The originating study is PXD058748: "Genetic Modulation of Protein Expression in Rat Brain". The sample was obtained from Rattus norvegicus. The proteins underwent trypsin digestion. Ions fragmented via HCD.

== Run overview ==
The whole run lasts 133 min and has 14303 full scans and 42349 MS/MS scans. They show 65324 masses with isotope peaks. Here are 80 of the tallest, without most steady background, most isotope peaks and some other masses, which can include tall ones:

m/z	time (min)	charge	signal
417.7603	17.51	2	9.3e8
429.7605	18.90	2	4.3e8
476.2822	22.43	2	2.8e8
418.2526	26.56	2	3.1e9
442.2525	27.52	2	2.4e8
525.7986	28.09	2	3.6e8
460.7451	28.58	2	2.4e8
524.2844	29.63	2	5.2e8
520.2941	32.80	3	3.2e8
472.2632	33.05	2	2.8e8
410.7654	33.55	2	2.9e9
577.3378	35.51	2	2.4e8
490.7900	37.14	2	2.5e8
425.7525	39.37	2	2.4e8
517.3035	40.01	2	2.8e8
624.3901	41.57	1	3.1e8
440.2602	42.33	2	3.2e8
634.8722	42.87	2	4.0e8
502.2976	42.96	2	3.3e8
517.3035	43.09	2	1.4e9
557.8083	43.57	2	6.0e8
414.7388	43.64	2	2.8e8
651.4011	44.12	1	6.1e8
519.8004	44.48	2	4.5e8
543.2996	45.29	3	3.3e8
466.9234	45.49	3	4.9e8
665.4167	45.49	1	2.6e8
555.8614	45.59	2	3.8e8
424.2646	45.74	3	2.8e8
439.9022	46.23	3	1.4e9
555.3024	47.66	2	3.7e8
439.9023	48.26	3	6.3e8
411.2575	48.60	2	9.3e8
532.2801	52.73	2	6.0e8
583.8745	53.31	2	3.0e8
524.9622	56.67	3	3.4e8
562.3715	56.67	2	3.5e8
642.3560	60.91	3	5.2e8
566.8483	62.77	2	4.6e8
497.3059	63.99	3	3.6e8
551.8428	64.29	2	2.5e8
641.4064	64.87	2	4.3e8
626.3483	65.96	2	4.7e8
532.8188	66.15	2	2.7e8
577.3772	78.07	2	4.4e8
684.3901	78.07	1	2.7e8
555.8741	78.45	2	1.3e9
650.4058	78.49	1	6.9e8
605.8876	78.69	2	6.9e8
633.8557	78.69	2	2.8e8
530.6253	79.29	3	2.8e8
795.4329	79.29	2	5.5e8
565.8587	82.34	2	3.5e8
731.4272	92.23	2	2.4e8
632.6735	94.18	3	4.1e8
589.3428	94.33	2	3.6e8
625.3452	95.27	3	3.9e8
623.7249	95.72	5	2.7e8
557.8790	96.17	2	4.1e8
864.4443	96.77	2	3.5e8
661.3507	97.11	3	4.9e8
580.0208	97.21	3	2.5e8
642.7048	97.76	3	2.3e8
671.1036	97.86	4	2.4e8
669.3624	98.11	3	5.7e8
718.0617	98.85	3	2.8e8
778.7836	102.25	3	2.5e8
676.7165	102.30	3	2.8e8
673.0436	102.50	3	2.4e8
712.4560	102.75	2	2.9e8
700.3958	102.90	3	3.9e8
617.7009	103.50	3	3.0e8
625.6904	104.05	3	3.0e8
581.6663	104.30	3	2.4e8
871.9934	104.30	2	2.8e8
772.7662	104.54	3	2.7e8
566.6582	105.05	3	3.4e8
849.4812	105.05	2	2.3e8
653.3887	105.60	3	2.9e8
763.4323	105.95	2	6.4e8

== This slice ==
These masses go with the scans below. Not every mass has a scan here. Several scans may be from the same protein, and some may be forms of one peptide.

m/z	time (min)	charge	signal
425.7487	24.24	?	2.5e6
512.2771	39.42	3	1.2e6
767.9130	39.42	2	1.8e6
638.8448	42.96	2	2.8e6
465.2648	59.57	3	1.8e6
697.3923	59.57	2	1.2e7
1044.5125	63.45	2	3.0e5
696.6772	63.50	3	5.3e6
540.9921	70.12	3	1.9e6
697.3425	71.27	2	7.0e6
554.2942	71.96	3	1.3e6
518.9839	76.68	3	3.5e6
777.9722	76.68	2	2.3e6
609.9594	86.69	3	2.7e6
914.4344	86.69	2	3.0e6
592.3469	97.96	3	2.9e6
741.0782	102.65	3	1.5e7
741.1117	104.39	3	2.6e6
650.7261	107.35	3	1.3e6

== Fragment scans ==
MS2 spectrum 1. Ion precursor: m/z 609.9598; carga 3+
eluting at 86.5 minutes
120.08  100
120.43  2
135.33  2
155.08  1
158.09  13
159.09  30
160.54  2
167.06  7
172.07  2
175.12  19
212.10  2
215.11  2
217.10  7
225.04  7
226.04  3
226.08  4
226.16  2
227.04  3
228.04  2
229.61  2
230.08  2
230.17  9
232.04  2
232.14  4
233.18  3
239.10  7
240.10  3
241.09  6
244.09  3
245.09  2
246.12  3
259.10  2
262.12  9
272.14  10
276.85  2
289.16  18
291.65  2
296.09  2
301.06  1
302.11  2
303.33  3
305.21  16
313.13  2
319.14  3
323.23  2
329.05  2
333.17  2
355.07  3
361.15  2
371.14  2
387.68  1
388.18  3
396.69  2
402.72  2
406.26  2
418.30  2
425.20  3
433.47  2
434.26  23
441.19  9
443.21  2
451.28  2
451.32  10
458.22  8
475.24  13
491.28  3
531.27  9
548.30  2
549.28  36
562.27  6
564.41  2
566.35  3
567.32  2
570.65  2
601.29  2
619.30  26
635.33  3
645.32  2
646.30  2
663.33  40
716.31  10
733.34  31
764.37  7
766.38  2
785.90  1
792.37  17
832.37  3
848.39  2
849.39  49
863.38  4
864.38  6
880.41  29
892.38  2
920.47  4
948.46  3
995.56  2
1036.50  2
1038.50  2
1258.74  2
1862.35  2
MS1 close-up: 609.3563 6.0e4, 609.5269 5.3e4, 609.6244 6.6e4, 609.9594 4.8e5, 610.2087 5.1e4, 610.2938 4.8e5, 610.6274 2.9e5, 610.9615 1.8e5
Plausible peptides: {"[+304.2071]-EDNEGVFNGSWGGR": "very high, 99%"}
Source protein: Alpha-aminoadipic semialdehyde dehydrogenase (Aldh7a1, Q64057)
Ions assigned: 120.08 [F immonium]; 158.09 [y1-NH3]; 159.09 [W immonium]; 172.07 [internal-NG]; 175.12 [y1]; 215.11 [y2-NH3]; 226.08 [internal-NE-H2O]; 229.61 [y4-NH3++]; 230.08 [internal-DN]; 232.14 [y2]; 241.09 [internal-NGS-H2O]; 244.09 [internal-NE]; 259.10 [internal-NGS]; 262.12 [internal-FN]; 272.14 [y3-NH3]; 289.16 [y3]; 305.21 [cleaved tag]; 319.14 [internal-FNG]; 406.26 [a1]; 434.26 [b1]; 458.22 [y4-NH3]; 475.24 [y4]; 531.27 [b2-H2O]; 549.28 [b2]; 562.27 [y5]; 601.29 [y6-H2O]; 619.30 [y6]; 635.33 [a3]; 645.32 [b3-H2O]; 646.30 [b3-NH3]; 663.33 [b3]; 716.31 [y7-NH3]; 733.34 [y7]; 764.37 [a4]; 792.37 [b4]; 832.37 [b5-NH3]; 849.39 [b5]; 863.38 [y8-NH3]; 880.41 [y8]; 920.47 [a6]; 948.46 [b6]; 1036.50 [y10]

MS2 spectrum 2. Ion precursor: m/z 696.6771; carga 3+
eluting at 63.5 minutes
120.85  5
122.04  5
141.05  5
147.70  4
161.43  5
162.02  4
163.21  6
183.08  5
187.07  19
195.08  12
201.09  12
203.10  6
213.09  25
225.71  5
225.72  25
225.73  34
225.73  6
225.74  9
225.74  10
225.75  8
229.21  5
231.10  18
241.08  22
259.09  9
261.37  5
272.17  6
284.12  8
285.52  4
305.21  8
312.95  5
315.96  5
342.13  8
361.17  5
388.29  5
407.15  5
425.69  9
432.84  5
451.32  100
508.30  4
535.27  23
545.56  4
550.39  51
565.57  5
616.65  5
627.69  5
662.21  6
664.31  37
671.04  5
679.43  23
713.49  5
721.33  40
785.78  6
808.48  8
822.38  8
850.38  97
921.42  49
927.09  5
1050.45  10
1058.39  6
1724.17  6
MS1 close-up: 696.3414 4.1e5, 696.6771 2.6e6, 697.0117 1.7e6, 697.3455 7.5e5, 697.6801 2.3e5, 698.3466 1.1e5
Plausible peptides: {"[+304.2071]-DDEGEAETEEEVK[+304.2071]": "very high, 99%"}
Source protein: High mobility group nucleosome-binding domain-containing protein 5 (Hmgn5, B4F777)
Ions assigned: 183.08 [internal-EA-H2O]; 187.07 [internal-EG]; 201.09 [internal-EA]; 203.10 [internal-ET-CO]; 213.09 [internal-ET-H2O]; 231.10 [internal-ET]; 241.08 [internal-EE-H2O]; 259.09 [internal-EE]; 305.21 [cleaved tag]; 451.32 [y1]; 535.27 [b2]; 550.39 [y2]; 664.31 [b3]; 679.43 [y3]; 721.33 [b4]; 808.48 [y4]; 822.38 [a5]; 850.38 [b5]; 921.42 [b6]; 1050.45 [b7]

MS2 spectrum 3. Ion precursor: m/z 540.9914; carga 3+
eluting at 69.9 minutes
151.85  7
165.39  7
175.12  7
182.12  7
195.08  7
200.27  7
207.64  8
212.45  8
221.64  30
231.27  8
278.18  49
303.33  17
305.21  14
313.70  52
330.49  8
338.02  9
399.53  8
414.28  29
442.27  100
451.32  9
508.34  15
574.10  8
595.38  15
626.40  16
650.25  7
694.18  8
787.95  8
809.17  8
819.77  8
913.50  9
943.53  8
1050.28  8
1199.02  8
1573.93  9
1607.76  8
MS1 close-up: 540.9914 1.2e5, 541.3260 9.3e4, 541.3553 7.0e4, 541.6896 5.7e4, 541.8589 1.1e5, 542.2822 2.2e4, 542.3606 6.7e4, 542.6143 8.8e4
Plausible peptides: {"[+304.2071]-HLALSEASGK[+304.2071]": "high, 95%"}
Source protein: LOC681708 protein (Tmem41a, A0A9K3Y6N6)
Ions assigned: 221.64 [b1++]; 278.18 [b2++]; 305.21 [cleaved tag]; 313.70 [b3++]; 414.28 [a1]; 442.27 [b1]; 451.32 [y1]; 508.34 [y2]; 595.38 [y3]; 626.40 [b3]

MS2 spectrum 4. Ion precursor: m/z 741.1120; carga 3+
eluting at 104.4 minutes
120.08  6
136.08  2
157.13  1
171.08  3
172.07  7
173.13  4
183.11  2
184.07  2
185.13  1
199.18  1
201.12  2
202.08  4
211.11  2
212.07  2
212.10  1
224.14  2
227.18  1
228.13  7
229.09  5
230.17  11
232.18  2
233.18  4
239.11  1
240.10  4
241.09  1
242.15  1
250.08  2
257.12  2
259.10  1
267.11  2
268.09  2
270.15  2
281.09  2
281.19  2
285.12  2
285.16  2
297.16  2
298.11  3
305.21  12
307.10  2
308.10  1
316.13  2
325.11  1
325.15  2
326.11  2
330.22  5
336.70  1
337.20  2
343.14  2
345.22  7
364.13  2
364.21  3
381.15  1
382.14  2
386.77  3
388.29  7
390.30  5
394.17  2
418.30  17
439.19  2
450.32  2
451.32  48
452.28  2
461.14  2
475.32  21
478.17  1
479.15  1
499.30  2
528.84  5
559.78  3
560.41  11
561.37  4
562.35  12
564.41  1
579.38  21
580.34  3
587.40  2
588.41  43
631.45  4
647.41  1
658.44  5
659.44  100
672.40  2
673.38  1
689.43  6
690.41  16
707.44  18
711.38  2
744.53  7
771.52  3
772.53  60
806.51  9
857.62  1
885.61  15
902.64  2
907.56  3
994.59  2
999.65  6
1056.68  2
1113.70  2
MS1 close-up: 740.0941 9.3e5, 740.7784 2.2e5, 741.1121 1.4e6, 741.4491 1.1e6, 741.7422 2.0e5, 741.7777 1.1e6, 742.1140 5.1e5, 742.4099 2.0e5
Plausible peptides: {"[+304.2071]-LGIAILNGGNSTVQQK[+304.2071]": "very high, 99%"}
Source protein: Ryanodine receptor 2 (Ryr2, B0LPN4)
Ions assigned: 157.13 [internal-IA-CO]; 172.07 [internal-NG]; 173.13 [internal-TV-CO]; 183.11 [internal-TV-H2O]; 184.07 [internal-NS-H2O]; 185.13 [internal-IA]; 199.18 [internal-IL-CO]; 201.12 [internal-TV]; 202.08 [internal-NS]; 227.18 [internal-IL]; 228.13 [internal-LN]; 229.09 [internal-NGG]; 241.09 [internal-GNS-H2O]; 242.15 [internal-GIA]; 257.12 [internal-QQ]; 259.10 [internal-GNS]; 285.16 [internal-LNG]; 305.21 [cleaved tag]; 316.13 [internal-GGNS]; 343.14 [internal-NGGN]; 390.30 [a1]; 418.30 [b1]; 451.32 [y1]; 475.32 [b2]; 560.41 [a3]; 561.37 [y2-H2O]; 562.35 [y2-NH3]; 579.38 [y2]; 588.41 [b3]; 631.45 [a4]; 659.44 [b4]; 689.43 [y3-H2O]; 690.41 [y3-NH3]; 707.44 [y3]; 744.53 [a5]; 772.53 [b5]; 806.51 [y4]; 857.62 [a6]; 885.61 [b6]; 907.56 [y5]; 994.59 [y6]; 999.65 [b7]; 1056.68 [b8]; 1113.70 [b9]

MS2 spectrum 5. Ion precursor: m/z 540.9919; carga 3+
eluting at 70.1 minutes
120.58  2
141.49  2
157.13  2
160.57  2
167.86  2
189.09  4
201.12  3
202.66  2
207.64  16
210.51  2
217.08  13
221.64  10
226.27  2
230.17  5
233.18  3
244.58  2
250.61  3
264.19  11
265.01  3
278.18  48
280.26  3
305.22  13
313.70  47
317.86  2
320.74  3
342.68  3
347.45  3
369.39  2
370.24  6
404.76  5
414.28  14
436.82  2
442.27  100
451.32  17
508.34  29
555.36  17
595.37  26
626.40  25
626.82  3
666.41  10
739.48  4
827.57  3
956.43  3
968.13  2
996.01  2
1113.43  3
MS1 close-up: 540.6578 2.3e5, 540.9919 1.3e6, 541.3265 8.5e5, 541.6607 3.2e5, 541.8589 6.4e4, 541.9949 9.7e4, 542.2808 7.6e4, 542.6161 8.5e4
The same precursor as scan 3 and at about the same time. The peaks in common include scan 3's b1, b1++, b2++, b3, b3++, y1, y2 and y3.
Plausible peptides: {"[+304.2071]-HLALSEASGK[+304.2071]": "very high, 99%"}
Source protein: LOC681708 protein (Tmem41a, A0A9K3Y6N6)
Ions assigned: 189.09 [internal-SE-CO]; 201.12 [internal-LS]; 217.08 [internal-SE]; 221.64 [b1++]; 278.18 [b2++]; 305.22 [cleaved tag]; 313.70 [b3++]; 370.24 [b4++]; 404.76 [b5-H2O++]; 414.28 [a1]; 442.27 [b1]; 451.32 [y1]; 508.34 [y2]; 555.36 [b2]; 595.37 [y3]; 626.40 [b3]; 666.41 [y4]; 739.48 [b4]

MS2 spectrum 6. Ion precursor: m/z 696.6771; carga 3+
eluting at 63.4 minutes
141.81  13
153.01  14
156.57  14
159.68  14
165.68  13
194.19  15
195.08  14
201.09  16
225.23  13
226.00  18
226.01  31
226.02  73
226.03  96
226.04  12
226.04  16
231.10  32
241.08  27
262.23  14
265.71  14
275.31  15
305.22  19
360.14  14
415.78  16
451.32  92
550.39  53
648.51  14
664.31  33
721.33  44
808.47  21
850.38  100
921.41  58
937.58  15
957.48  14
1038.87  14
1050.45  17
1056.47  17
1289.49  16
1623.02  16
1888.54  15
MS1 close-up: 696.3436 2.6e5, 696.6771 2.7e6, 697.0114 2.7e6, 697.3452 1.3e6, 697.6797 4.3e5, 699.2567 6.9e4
The same precursor as scan 2 and at about the same time. Recurring here: scan 2's b3, b4, b5, b6, b7, y1, y2 and y4.
Plausible peptides: {"[+304.2071]-DDEGEAETEEEVK[+304.2071]": "very high, 99%"}
Source protein: High mobility group nucleosome-binding domain-containing protein 5 (Hmgn5, B4F777)
Ions assigned: 305.22 [cleaved tag]; 360.14 [internal-ETE]; 451.32 [y1]; 550.39 [y2]; 664.31 [b3]; 721.33 [b4]; 808.47 [y4]; 850.38 [b5]; 921.41 [b6]; 1050.45 [b7]

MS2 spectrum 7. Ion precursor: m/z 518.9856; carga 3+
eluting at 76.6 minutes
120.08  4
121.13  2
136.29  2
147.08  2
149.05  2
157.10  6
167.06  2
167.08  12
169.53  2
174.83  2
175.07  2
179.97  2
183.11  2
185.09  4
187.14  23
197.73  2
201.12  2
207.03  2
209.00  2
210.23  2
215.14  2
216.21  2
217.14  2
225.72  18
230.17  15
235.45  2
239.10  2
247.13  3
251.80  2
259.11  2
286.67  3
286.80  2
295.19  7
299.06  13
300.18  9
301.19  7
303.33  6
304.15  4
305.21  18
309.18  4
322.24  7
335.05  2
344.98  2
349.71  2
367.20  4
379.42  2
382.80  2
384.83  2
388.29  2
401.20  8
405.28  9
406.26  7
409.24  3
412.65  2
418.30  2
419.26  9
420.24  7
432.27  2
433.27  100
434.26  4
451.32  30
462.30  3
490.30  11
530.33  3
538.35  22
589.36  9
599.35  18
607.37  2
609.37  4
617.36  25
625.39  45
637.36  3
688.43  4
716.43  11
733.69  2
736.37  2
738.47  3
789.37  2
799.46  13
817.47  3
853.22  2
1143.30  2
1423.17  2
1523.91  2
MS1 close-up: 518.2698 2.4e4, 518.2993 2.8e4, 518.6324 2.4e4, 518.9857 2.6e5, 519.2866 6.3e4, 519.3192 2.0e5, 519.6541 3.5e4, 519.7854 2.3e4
Plausible peptides: {"[+304.2071]-QPSVTISSK[+304.2071]": "very high, 99%"}
Source protein: Neurofilament medium polypeptide (Nefm, P12839)
Ions assigned: 147.08 [internal-SS-CO]; 157.10 [internal-PS-CO]; 167.08 [internal-PS-H2O]; 175.07 [internal-SS]; 183.11 [internal-VT-H2O]; 185.09 [internal-PS]; 187.14 [internal-TI-CO]; 201.12 [internal-VT]; 215.14 [internal-TI]; 305.21 [cleaved tag]; 405.28 [a1]; 433.27 [b1]; 451.32 [y1]; 530.33 [b2]; 538.35 [y2]; 589.36 [a3]; 599.35 [b3-H2O]; 607.37 [y3-H2O]; 617.36 [b3]; 625.39 [y3]; 688.43 [a4]; 716.43 [b4]; 738.47 [y4]; 799.46 [b5-H2O]; 817.47 [b5]

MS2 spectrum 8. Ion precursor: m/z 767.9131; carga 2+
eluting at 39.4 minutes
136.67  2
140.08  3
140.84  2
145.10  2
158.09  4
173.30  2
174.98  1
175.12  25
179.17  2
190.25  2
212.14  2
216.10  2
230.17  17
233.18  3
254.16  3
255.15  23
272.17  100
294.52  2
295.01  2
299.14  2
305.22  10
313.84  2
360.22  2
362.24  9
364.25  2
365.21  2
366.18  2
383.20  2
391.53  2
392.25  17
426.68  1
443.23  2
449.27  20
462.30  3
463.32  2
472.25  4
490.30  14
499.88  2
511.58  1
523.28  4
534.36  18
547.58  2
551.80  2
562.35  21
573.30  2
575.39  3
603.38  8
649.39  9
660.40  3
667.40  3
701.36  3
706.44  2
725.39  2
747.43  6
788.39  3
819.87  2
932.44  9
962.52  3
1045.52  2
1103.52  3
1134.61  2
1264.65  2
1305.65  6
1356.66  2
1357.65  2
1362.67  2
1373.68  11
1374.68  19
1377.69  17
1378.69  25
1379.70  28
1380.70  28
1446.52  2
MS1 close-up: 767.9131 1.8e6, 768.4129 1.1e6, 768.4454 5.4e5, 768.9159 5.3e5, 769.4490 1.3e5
Plausible peptides: {"[+304.2071]-GQLGSSQTAEPR": "very high, 99%"}
Source protein: Junction mediating and regulatory protein, p53 cofactor (Jmy, M0R8J3)
Ions assigned: 158.09 [y1-NH3]; 175.12 [y1]; 216.10 [internal-SQ]; 254.16 [y2-H2O]; 255.15 [y2-NH3]; 272.17 [y2]; 305.22 [cleaved tag]; 362.24 [b1]; 383.20 [y3-H2O]; 462.30 [a2]; 472.25 [y4]; 490.30 [b2]; 573.30 [y5]; 575.39 [a3]; 603.38 [b3]; 660.40 [b4]; 701.36 [y6]; 747.43 [b5]; 788.39 [y7]; 932.44 [y9]; 962.52 [b7]; 1045.52 [y10]; 1134.61 [b9]

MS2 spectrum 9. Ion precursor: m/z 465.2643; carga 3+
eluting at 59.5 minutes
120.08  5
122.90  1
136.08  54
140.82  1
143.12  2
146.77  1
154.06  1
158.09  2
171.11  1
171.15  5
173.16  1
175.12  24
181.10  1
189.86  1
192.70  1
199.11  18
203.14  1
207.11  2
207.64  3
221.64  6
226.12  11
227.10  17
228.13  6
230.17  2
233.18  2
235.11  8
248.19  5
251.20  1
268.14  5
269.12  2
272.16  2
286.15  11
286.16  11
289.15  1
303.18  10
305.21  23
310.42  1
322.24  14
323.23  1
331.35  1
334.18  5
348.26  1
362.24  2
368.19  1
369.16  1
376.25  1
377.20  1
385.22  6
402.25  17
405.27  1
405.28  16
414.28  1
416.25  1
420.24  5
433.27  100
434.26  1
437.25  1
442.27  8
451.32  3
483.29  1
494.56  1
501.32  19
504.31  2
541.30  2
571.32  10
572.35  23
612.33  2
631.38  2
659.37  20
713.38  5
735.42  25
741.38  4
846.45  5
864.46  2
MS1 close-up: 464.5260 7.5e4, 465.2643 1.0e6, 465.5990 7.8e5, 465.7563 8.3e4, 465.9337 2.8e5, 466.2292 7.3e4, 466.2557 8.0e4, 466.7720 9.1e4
Plausible peptides: {"[+304.2071]-QPEYAVVQR": "very high, 99%"}
Source protein: RCG62174, isoform CRA_b (rCG_62174, A6HBE8)
Ions assigned: 136.08 [Y immonium]; 143.12 [internal-AV-CO]; 158.09 [y1-NH3]; 171.11 [internal-AV]; 175.12 [y1]; 199.11 [internal-PE-CO]; 207.11 [internal-YA-CO]; 227.10 [internal-PE]; 228.13 [internal-VQ]; 235.11 [internal-YA]; 286.15 [y2-NH3]; 303.18 [y2]; 305.21 [cleaved tag]; 334.18 [internal-YAV]; 385.22 [y3-NH3]; 402.25 [y3]; 405.28 [a1]; 433.27 [b1]; 501.32 [y4]; 572.35 [y5]; 631.38 [a3]; 659.37 [b3]; 735.42 [y6]; 846.45 [y7-H2O]; 864.46 [y7]

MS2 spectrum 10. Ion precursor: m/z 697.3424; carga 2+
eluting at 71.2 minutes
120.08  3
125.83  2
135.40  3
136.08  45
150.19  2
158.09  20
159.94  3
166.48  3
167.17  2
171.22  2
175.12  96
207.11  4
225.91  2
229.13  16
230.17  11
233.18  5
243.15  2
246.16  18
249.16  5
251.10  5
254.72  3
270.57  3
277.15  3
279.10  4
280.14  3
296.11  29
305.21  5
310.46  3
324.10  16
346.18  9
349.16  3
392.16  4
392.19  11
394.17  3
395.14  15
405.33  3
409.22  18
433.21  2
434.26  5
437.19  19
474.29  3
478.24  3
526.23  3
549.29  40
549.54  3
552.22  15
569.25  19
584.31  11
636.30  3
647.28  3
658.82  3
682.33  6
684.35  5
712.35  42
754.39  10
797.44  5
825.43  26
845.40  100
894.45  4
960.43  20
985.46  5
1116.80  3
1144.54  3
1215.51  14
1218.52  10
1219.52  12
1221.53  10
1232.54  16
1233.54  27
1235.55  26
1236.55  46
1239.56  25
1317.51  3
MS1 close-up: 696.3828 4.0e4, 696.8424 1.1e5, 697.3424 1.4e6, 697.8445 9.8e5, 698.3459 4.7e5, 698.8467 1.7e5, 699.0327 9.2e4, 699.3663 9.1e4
Plausible peptides: {"[+304.2071]-EDYIC[+57.0215]YAR": "very high, 99%"}
Source protein: RCG62174, isoform CRA_b (rCG_62174, A6HBE8)
Ions assigned: 136.08 [Y immonium]; 158.09 [y1-NH3]; 175.12 [y1]; 229.13 [y2-NH3]; 246.16 [y2]; 249.16 [internal-YI-CO]; 251.10 [internal-DY-CO]; 277.15 [internal-YI]; 279.10 [internal-DY]; 296.11 [internal-C[+57.0215]Y-CO]; 305.21 [cleaved tag]; 324.10 [internal-C[+57.0215]Y]; 392.19 [y3-NH3]; 395.14 [internal-C[+57.0215]YA]; 409.22 [y3]; 434.26 [b1]; 437.19 [internal-YIC[+57.0215]]; 549.29 [b2]; 552.22 [y4-NH3]; 569.25 [y4]; 682.33 [y5]; 684.35 [a3]; 712.35 [b3]; 797.44 [a4]; 825.43 [b4]; 845.40 [y6]; 960.43 [y7]; 985.46 [b5]

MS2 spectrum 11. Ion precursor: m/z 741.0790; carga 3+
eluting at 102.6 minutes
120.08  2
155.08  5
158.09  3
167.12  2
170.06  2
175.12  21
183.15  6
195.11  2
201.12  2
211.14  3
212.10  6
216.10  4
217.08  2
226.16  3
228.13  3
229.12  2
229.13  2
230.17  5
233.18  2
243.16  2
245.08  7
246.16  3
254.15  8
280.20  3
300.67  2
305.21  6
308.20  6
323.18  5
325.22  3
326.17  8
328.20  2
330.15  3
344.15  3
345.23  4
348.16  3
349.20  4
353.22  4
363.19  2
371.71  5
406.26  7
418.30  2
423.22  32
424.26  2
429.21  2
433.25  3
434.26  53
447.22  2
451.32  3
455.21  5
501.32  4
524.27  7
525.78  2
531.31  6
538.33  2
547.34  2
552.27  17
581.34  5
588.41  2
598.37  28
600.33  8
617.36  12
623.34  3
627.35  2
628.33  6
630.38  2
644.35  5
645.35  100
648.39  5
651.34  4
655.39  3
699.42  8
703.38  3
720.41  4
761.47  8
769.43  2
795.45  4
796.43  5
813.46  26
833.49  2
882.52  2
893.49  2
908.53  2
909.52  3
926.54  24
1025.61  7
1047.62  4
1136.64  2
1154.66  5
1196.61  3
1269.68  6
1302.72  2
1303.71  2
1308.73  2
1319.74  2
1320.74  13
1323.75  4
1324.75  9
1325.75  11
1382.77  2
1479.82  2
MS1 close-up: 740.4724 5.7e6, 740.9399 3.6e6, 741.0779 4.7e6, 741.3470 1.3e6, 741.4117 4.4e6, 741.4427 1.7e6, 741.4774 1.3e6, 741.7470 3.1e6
Plausible peptides: {"[+304.2071]-EPNPPIDEVINTPGVVAR": "very high, 99%"}
Source protein: Importin subunit alpha-5 (Kpna1, P83953)
Ions assigned: 155.08 [internal-PG]; 158.09 [y1-NH3]; 167.12 [internal-PP-CO]; 175.12 [y1]; 183.15 [internal-PI-CO]; 195.11 [internal-PP]; 201.12 [internal-ID-CO]; 211.14 [internal-PI]; 212.10 [internal-PN]; 216.10 [internal-NT]; 217.08 [internal-DE-CO]; 228.13 [internal-IN]; 229.12 [internal-ID]; 229.13 [y2-NH3]; 245.08 [internal-DE]; 246.16 [y2]; 254.15 [internal-PGV]; 305.21 [cleaved tag]; 308.20 [internal-PPI]; 326.17 [internal-PID]; 328.20 [y3-NH3]; 344.15 [internal-DEV]; 345.23 [y3]; 353.22 [internal-PGVV]; 406.26 [a1]; 423.22 [internal-PPID]; 424.26 [internal-PGVVA]; 434.26 [b1]; 455.21 [internal-PIDE]; 501.32 [y5]; 531.31 [b2]; 552.27 [internal-PPIDE]; 581.34 [y6-NH3]; 598.37 [y6]; 617.36 [a3]; 627.35 [b3-H2O]; 628.33 [b3-NH3]; 645.35 [b3]; 651.34 [internal-PPIDEV]; 699.42 [y7]; 795.45 [y8-H2O]; 796.43 [y8-NH3]; 813.46 [y8]; 908.53 [y9-H2O]; 909.52 [y9-NH3]; 926.54 [y9]; 1025.61 [y10]; 1136.64 [y11-H2O]; 1154.66 [y11]; 1196.61 [b8]; 1269.68 [y12]; 1382.77 [y13]; 1479.82 [y14]

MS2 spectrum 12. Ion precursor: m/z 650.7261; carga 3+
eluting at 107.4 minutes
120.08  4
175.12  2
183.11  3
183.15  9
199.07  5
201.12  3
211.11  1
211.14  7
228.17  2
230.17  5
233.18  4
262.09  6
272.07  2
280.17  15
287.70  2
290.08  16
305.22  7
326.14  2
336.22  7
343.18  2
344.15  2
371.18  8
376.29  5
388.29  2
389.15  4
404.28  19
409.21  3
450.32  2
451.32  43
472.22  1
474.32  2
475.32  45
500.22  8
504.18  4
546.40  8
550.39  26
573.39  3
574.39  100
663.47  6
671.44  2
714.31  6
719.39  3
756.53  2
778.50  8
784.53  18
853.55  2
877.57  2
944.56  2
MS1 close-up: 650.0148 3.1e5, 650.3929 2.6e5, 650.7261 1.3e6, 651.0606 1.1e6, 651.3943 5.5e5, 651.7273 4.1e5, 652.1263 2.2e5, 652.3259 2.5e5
Plausible peptides: {"[+304.2071]-VAVPLC[+57.0215]EVDLVK[+304.2071]": "very high, 99%"}
Source protein: Synaptotagmin-17 (Syt17, Q62807)
Ions assigned: 183.15 [internal-PL-CO]; 211.14 [internal-PL]; 262.09 [internal-C[+57.0215]E-CO]; 272.07 [internal-C[+57.0215]E-H2O]; 290.08 [internal-C[+57.0215]E]; 305.22 [cleaved tag]; 326.14 [internal-EVD-H2O]; 344.15 [internal-EVD]; 371.18 [internal-PLC[+57.0215]]; 376.29 [a1]; 389.15 [internal-C[+57.0215]EV]; 404.28 [b1]; 451.32 [y1]; 475.32 [b2]; 500.22 [internal-PLC[+57.0215]E]; 504.18 [internal-C[+57.0215]EVD]; 546.40 [a3]; 550.39 [y2]; 574.39 [b3]; 663.47 [y3]; 671.44 [b4]; 714.31 [internal-PLC[+57.0215]EVD]; 756.53 [a5]; 778.50 [y4]; 784.53 [b5]; 877.57 [y5]; 944.56 [b6]

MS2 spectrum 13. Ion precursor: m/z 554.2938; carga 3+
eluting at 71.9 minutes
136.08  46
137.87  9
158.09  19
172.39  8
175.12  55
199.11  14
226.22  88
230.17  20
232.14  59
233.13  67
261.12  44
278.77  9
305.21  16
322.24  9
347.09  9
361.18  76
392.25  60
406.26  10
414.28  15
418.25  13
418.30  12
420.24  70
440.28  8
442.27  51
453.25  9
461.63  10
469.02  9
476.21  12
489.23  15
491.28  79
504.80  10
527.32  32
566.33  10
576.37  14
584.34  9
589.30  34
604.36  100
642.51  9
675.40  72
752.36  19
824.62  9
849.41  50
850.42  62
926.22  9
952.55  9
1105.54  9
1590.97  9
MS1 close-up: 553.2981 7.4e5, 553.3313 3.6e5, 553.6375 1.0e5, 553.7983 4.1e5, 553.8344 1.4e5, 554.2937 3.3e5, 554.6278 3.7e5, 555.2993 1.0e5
Plausible peptides: {"[+304.2071]-DALAHPYLDEGR": "very high, 99%"}
Source protein: Serine/threonine-protein kinase NLK (Nlk, D3ZSZ3)
Ions assigned: 136.08 [Y immonium]; 158.09 [y1-NH3]; 175.12 [y1]; 232.14 [y2]; 233.13 [internal-PY-CO]; 261.12 [internal-PY]; 305.21 [cleaved tag]; 361.18 [y3]; 392.25 [a1]; 420.24 [b1]; 476.21 [y4]; 489.23 [internal-PYLD]; 491.28 [b2]; 576.37 [a3]; 589.30 [y5]; 604.36 [b3]; 675.40 [b4]; 752.36 [y6]; 849.41 [y7]

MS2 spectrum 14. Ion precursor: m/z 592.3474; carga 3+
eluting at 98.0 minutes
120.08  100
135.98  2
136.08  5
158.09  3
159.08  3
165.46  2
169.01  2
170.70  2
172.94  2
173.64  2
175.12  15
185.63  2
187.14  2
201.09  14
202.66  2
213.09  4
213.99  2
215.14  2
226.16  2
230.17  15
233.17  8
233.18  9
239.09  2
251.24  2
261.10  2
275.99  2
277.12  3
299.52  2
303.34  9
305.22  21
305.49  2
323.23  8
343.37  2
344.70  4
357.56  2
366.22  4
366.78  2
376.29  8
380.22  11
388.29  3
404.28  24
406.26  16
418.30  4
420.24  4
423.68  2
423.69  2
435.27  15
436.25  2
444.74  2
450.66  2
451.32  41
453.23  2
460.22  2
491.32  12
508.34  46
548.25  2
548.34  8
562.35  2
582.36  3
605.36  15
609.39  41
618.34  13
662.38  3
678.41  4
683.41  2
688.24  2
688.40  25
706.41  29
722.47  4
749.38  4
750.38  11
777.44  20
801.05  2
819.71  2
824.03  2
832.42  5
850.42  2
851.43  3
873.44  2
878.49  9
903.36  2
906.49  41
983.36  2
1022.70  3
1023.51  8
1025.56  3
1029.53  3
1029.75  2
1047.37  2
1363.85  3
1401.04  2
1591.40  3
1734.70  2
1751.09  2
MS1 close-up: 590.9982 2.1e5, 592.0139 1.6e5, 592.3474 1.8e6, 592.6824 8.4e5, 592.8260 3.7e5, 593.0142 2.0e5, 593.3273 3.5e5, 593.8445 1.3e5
Plausible peptides: {"[+304.2071]-VSGGTAEFITGK[+304.2071]": "very high, 99%"}
Source protein: von Willebrand factor A domain-containing protein 5A (Vwa5a, Q75WE7)
Ions assigned: 120.08 [F immonium]; 159.08 [internal-GT]; 187.14 [internal-IT-CO]; 201.09 [internal-AE]; 215.14 [internal-IT]; 226.16 [y1++]; 277.12 [internal-EF]; 305.22 [cleaved tag]; 376.29 [a1]; 404.28 [b1]; 435.27 [y5++]; 451.32 [y1]; 491.32 [b2]; 508.34 [y2]; 548.34 [b3]; 605.36 [b4]; 609.39 [y3]; 678.41 [a5]; 688.40 [b5-H2O]; 706.41 [b5]; 722.47 [y4]; 777.44 [b6]; 878.49 [a7]; 906.49 [b7]

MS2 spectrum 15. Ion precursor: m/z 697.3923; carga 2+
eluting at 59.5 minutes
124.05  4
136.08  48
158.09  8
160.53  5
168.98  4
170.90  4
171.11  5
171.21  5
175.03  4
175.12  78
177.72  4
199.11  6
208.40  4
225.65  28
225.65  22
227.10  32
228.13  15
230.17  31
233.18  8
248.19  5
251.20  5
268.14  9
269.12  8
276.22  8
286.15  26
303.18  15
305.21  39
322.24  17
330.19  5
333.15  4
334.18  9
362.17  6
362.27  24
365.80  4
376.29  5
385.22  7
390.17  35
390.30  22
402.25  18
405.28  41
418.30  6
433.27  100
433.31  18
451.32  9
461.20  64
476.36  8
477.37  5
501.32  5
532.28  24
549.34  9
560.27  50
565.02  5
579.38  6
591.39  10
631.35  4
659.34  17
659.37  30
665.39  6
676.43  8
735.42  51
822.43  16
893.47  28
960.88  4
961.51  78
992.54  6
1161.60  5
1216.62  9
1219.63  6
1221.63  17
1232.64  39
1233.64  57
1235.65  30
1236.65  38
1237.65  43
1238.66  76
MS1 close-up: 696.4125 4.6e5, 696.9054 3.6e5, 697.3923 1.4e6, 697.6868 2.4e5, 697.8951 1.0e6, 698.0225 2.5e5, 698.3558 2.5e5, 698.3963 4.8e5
Same neutral mass as scan 9, at another charge and at about the same time. Shared peaks include that scan's b1, b3, y1, y2, y3, y4 and y6.
Plausible peptides: {"[+304.2071]-QPEYAVVQR": "very high, 99%"}
Source protein: RCG62174, isoform CRA_b (rCG_62174, A6HBE8)
Ions assigned: 136.08 [Y immonium]; 158.09 [y1-NH3]; 175.12 [y1]; 286.15 [y2-NH3]; 303.18 [y2]; 305.21 [cleaved tag]; 334.18 [internal-YAV]; 385.22 [y3-NH3]; 390.17 [internal-PEY]; 402.25 [y3]; 405.28 [a1]; 433.27 [b1]; 461.20 [internal-PEYA]; 501.32 [y4]; 560.27 [internal-PEYAV]; 659.34 [internal-PEYAVV]; 659.37 [b3]; 735.42 [y6]; 822.43 [b4]; 893.47 [b5]; 961.51 [y8]; 992.54 [b6]

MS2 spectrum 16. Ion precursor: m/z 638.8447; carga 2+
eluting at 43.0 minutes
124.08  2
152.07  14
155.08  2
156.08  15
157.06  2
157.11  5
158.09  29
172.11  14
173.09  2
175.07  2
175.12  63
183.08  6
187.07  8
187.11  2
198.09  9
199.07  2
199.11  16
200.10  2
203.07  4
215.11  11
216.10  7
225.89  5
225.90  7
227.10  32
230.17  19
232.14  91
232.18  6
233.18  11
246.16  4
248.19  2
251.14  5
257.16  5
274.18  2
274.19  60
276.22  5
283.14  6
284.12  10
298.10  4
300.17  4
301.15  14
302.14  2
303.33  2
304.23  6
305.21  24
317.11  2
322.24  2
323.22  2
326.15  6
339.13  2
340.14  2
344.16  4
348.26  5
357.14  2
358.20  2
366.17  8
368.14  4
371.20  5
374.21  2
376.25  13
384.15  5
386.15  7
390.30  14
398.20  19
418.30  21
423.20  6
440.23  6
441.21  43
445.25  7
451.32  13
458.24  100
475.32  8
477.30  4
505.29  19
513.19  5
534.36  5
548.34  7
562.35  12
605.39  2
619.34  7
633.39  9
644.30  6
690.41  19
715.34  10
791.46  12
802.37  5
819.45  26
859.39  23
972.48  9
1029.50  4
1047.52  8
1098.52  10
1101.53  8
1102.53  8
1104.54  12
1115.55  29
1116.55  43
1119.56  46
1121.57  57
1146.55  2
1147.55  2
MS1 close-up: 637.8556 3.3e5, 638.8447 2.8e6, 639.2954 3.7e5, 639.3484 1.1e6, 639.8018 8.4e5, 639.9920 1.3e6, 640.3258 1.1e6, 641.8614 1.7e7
Plausible peptides: {"[+304.2071]-LGSAGEPEGR": "very high, 99%"}
Source protein: LOC681708 protein (Tmem41a, A0A9K3Y6N6)
Ions assigned: 157.11 [y1-H2O]; 158.09 [y1-NH3]; 175.12 [y1]; 198.09 [internal-GSA-H2O]; 215.11 [y2-NH3]; 216.10 [internal-GSA]; 232.14 [y2]; 284.12 [internal-GEP]; 305.21 [cleaved tag]; 344.16 [y3-NH3]; 390.30 [a1]; 418.30 [b1]; 440.23 [y4-H2O]; 441.21 [y4-NH3]; 458.24 [y4]; 475.32 [b2]; 534.36 [a3]; 562.35 [b3]; 605.39 [a4]; 633.39 [b4]; 644.30 [y6]; 690.41 [b5]; 715.34 [y7]; 791.46 [a6]; 802.37 [y8]; 819.45 [b6]; 859.39 [y9]

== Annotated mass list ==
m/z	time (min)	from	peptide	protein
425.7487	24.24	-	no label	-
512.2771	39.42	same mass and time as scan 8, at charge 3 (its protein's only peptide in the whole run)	[+304.2071]-GQLGSSQTAEPR	Jmy (rests on one peptide)
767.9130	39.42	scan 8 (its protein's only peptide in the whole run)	[+304.2071]-GQLGSSQTAEPR	Jmy (rests on one peptide)
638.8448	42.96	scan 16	[+304.2071]-LGSAGEPEGR	Tmem41a
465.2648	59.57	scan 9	[+304.2071]-QPEYAVVQR	RCG62174, isoform CRA_b (A6HBE8)
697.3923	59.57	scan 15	[+304.2071]-QPEYAVVQR	RCG62174, isoform CRA_b (A6HBE8)
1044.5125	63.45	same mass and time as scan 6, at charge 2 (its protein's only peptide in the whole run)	[+304.2071]-DDEGEAETEEEVK[+304.2071]	Hmgn5 (rests on one peptide)
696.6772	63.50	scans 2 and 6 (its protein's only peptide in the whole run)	[+304.2071]-DDEGEAETEEEVK[+304.2071]	Hmgn5 (rests on one peptide)
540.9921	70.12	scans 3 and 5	[+304.2071]-HLALSEASGK[+304.2071]	Tmem41a
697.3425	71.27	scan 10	[+304.2071]-EDYIC[+57.0215]YAR	RCG62174, isoform CRA_b (A6HBE8)
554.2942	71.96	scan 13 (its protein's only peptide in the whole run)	[+304.2071]-DALAHPYLDEGR	Nlk (rests on one peptide)
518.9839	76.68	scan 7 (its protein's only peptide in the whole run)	[+304.2071]-QPSVTISSK[+304.2071]	Nefm (rests on one peptide)
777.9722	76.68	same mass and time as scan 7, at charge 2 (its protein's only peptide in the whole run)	[+304.2071]-QPSVTISSK[+304.2071]	Nefm (rests on one peptide)
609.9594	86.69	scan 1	[+304.2071]-EDNEGVFNGSWGGR	Aldh7a1
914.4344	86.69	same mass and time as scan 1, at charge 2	[+304.2071]-EDNEGVFNGSWGGR	Aldh7a1
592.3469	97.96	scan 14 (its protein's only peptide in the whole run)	[+304.2071]-VSGGTAEFITGK[+304.2071]	Vwa5a (rests on one peptide)
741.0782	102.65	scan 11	[+304.2071]-EPNPPIDEVINTPGVVAR	Kpna1
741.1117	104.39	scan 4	[+304.2071]-LGIAILNGGNSTVQQK[+304.2071]	Ryr2
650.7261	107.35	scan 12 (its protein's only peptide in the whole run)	[+304.2071]-VAVPLC[+57.0215]EVDLVK[+304.2071]	Syt17 (rests on one peptide)

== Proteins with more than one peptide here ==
- Scans 3, 5 and 16: 2 peptides of LOC681708 protein (Tmem41a, A0A9K3Y6N6). These scans cover residues 31-40 and 246-255 of its 264 residues.
- Scans 9, 10 and 15: 2 peptides of RCG62174, isoform CRA_b (rCG_62174, A6HBE8). These scans cover residues 167-174 and 504-512 of its 1250 residues.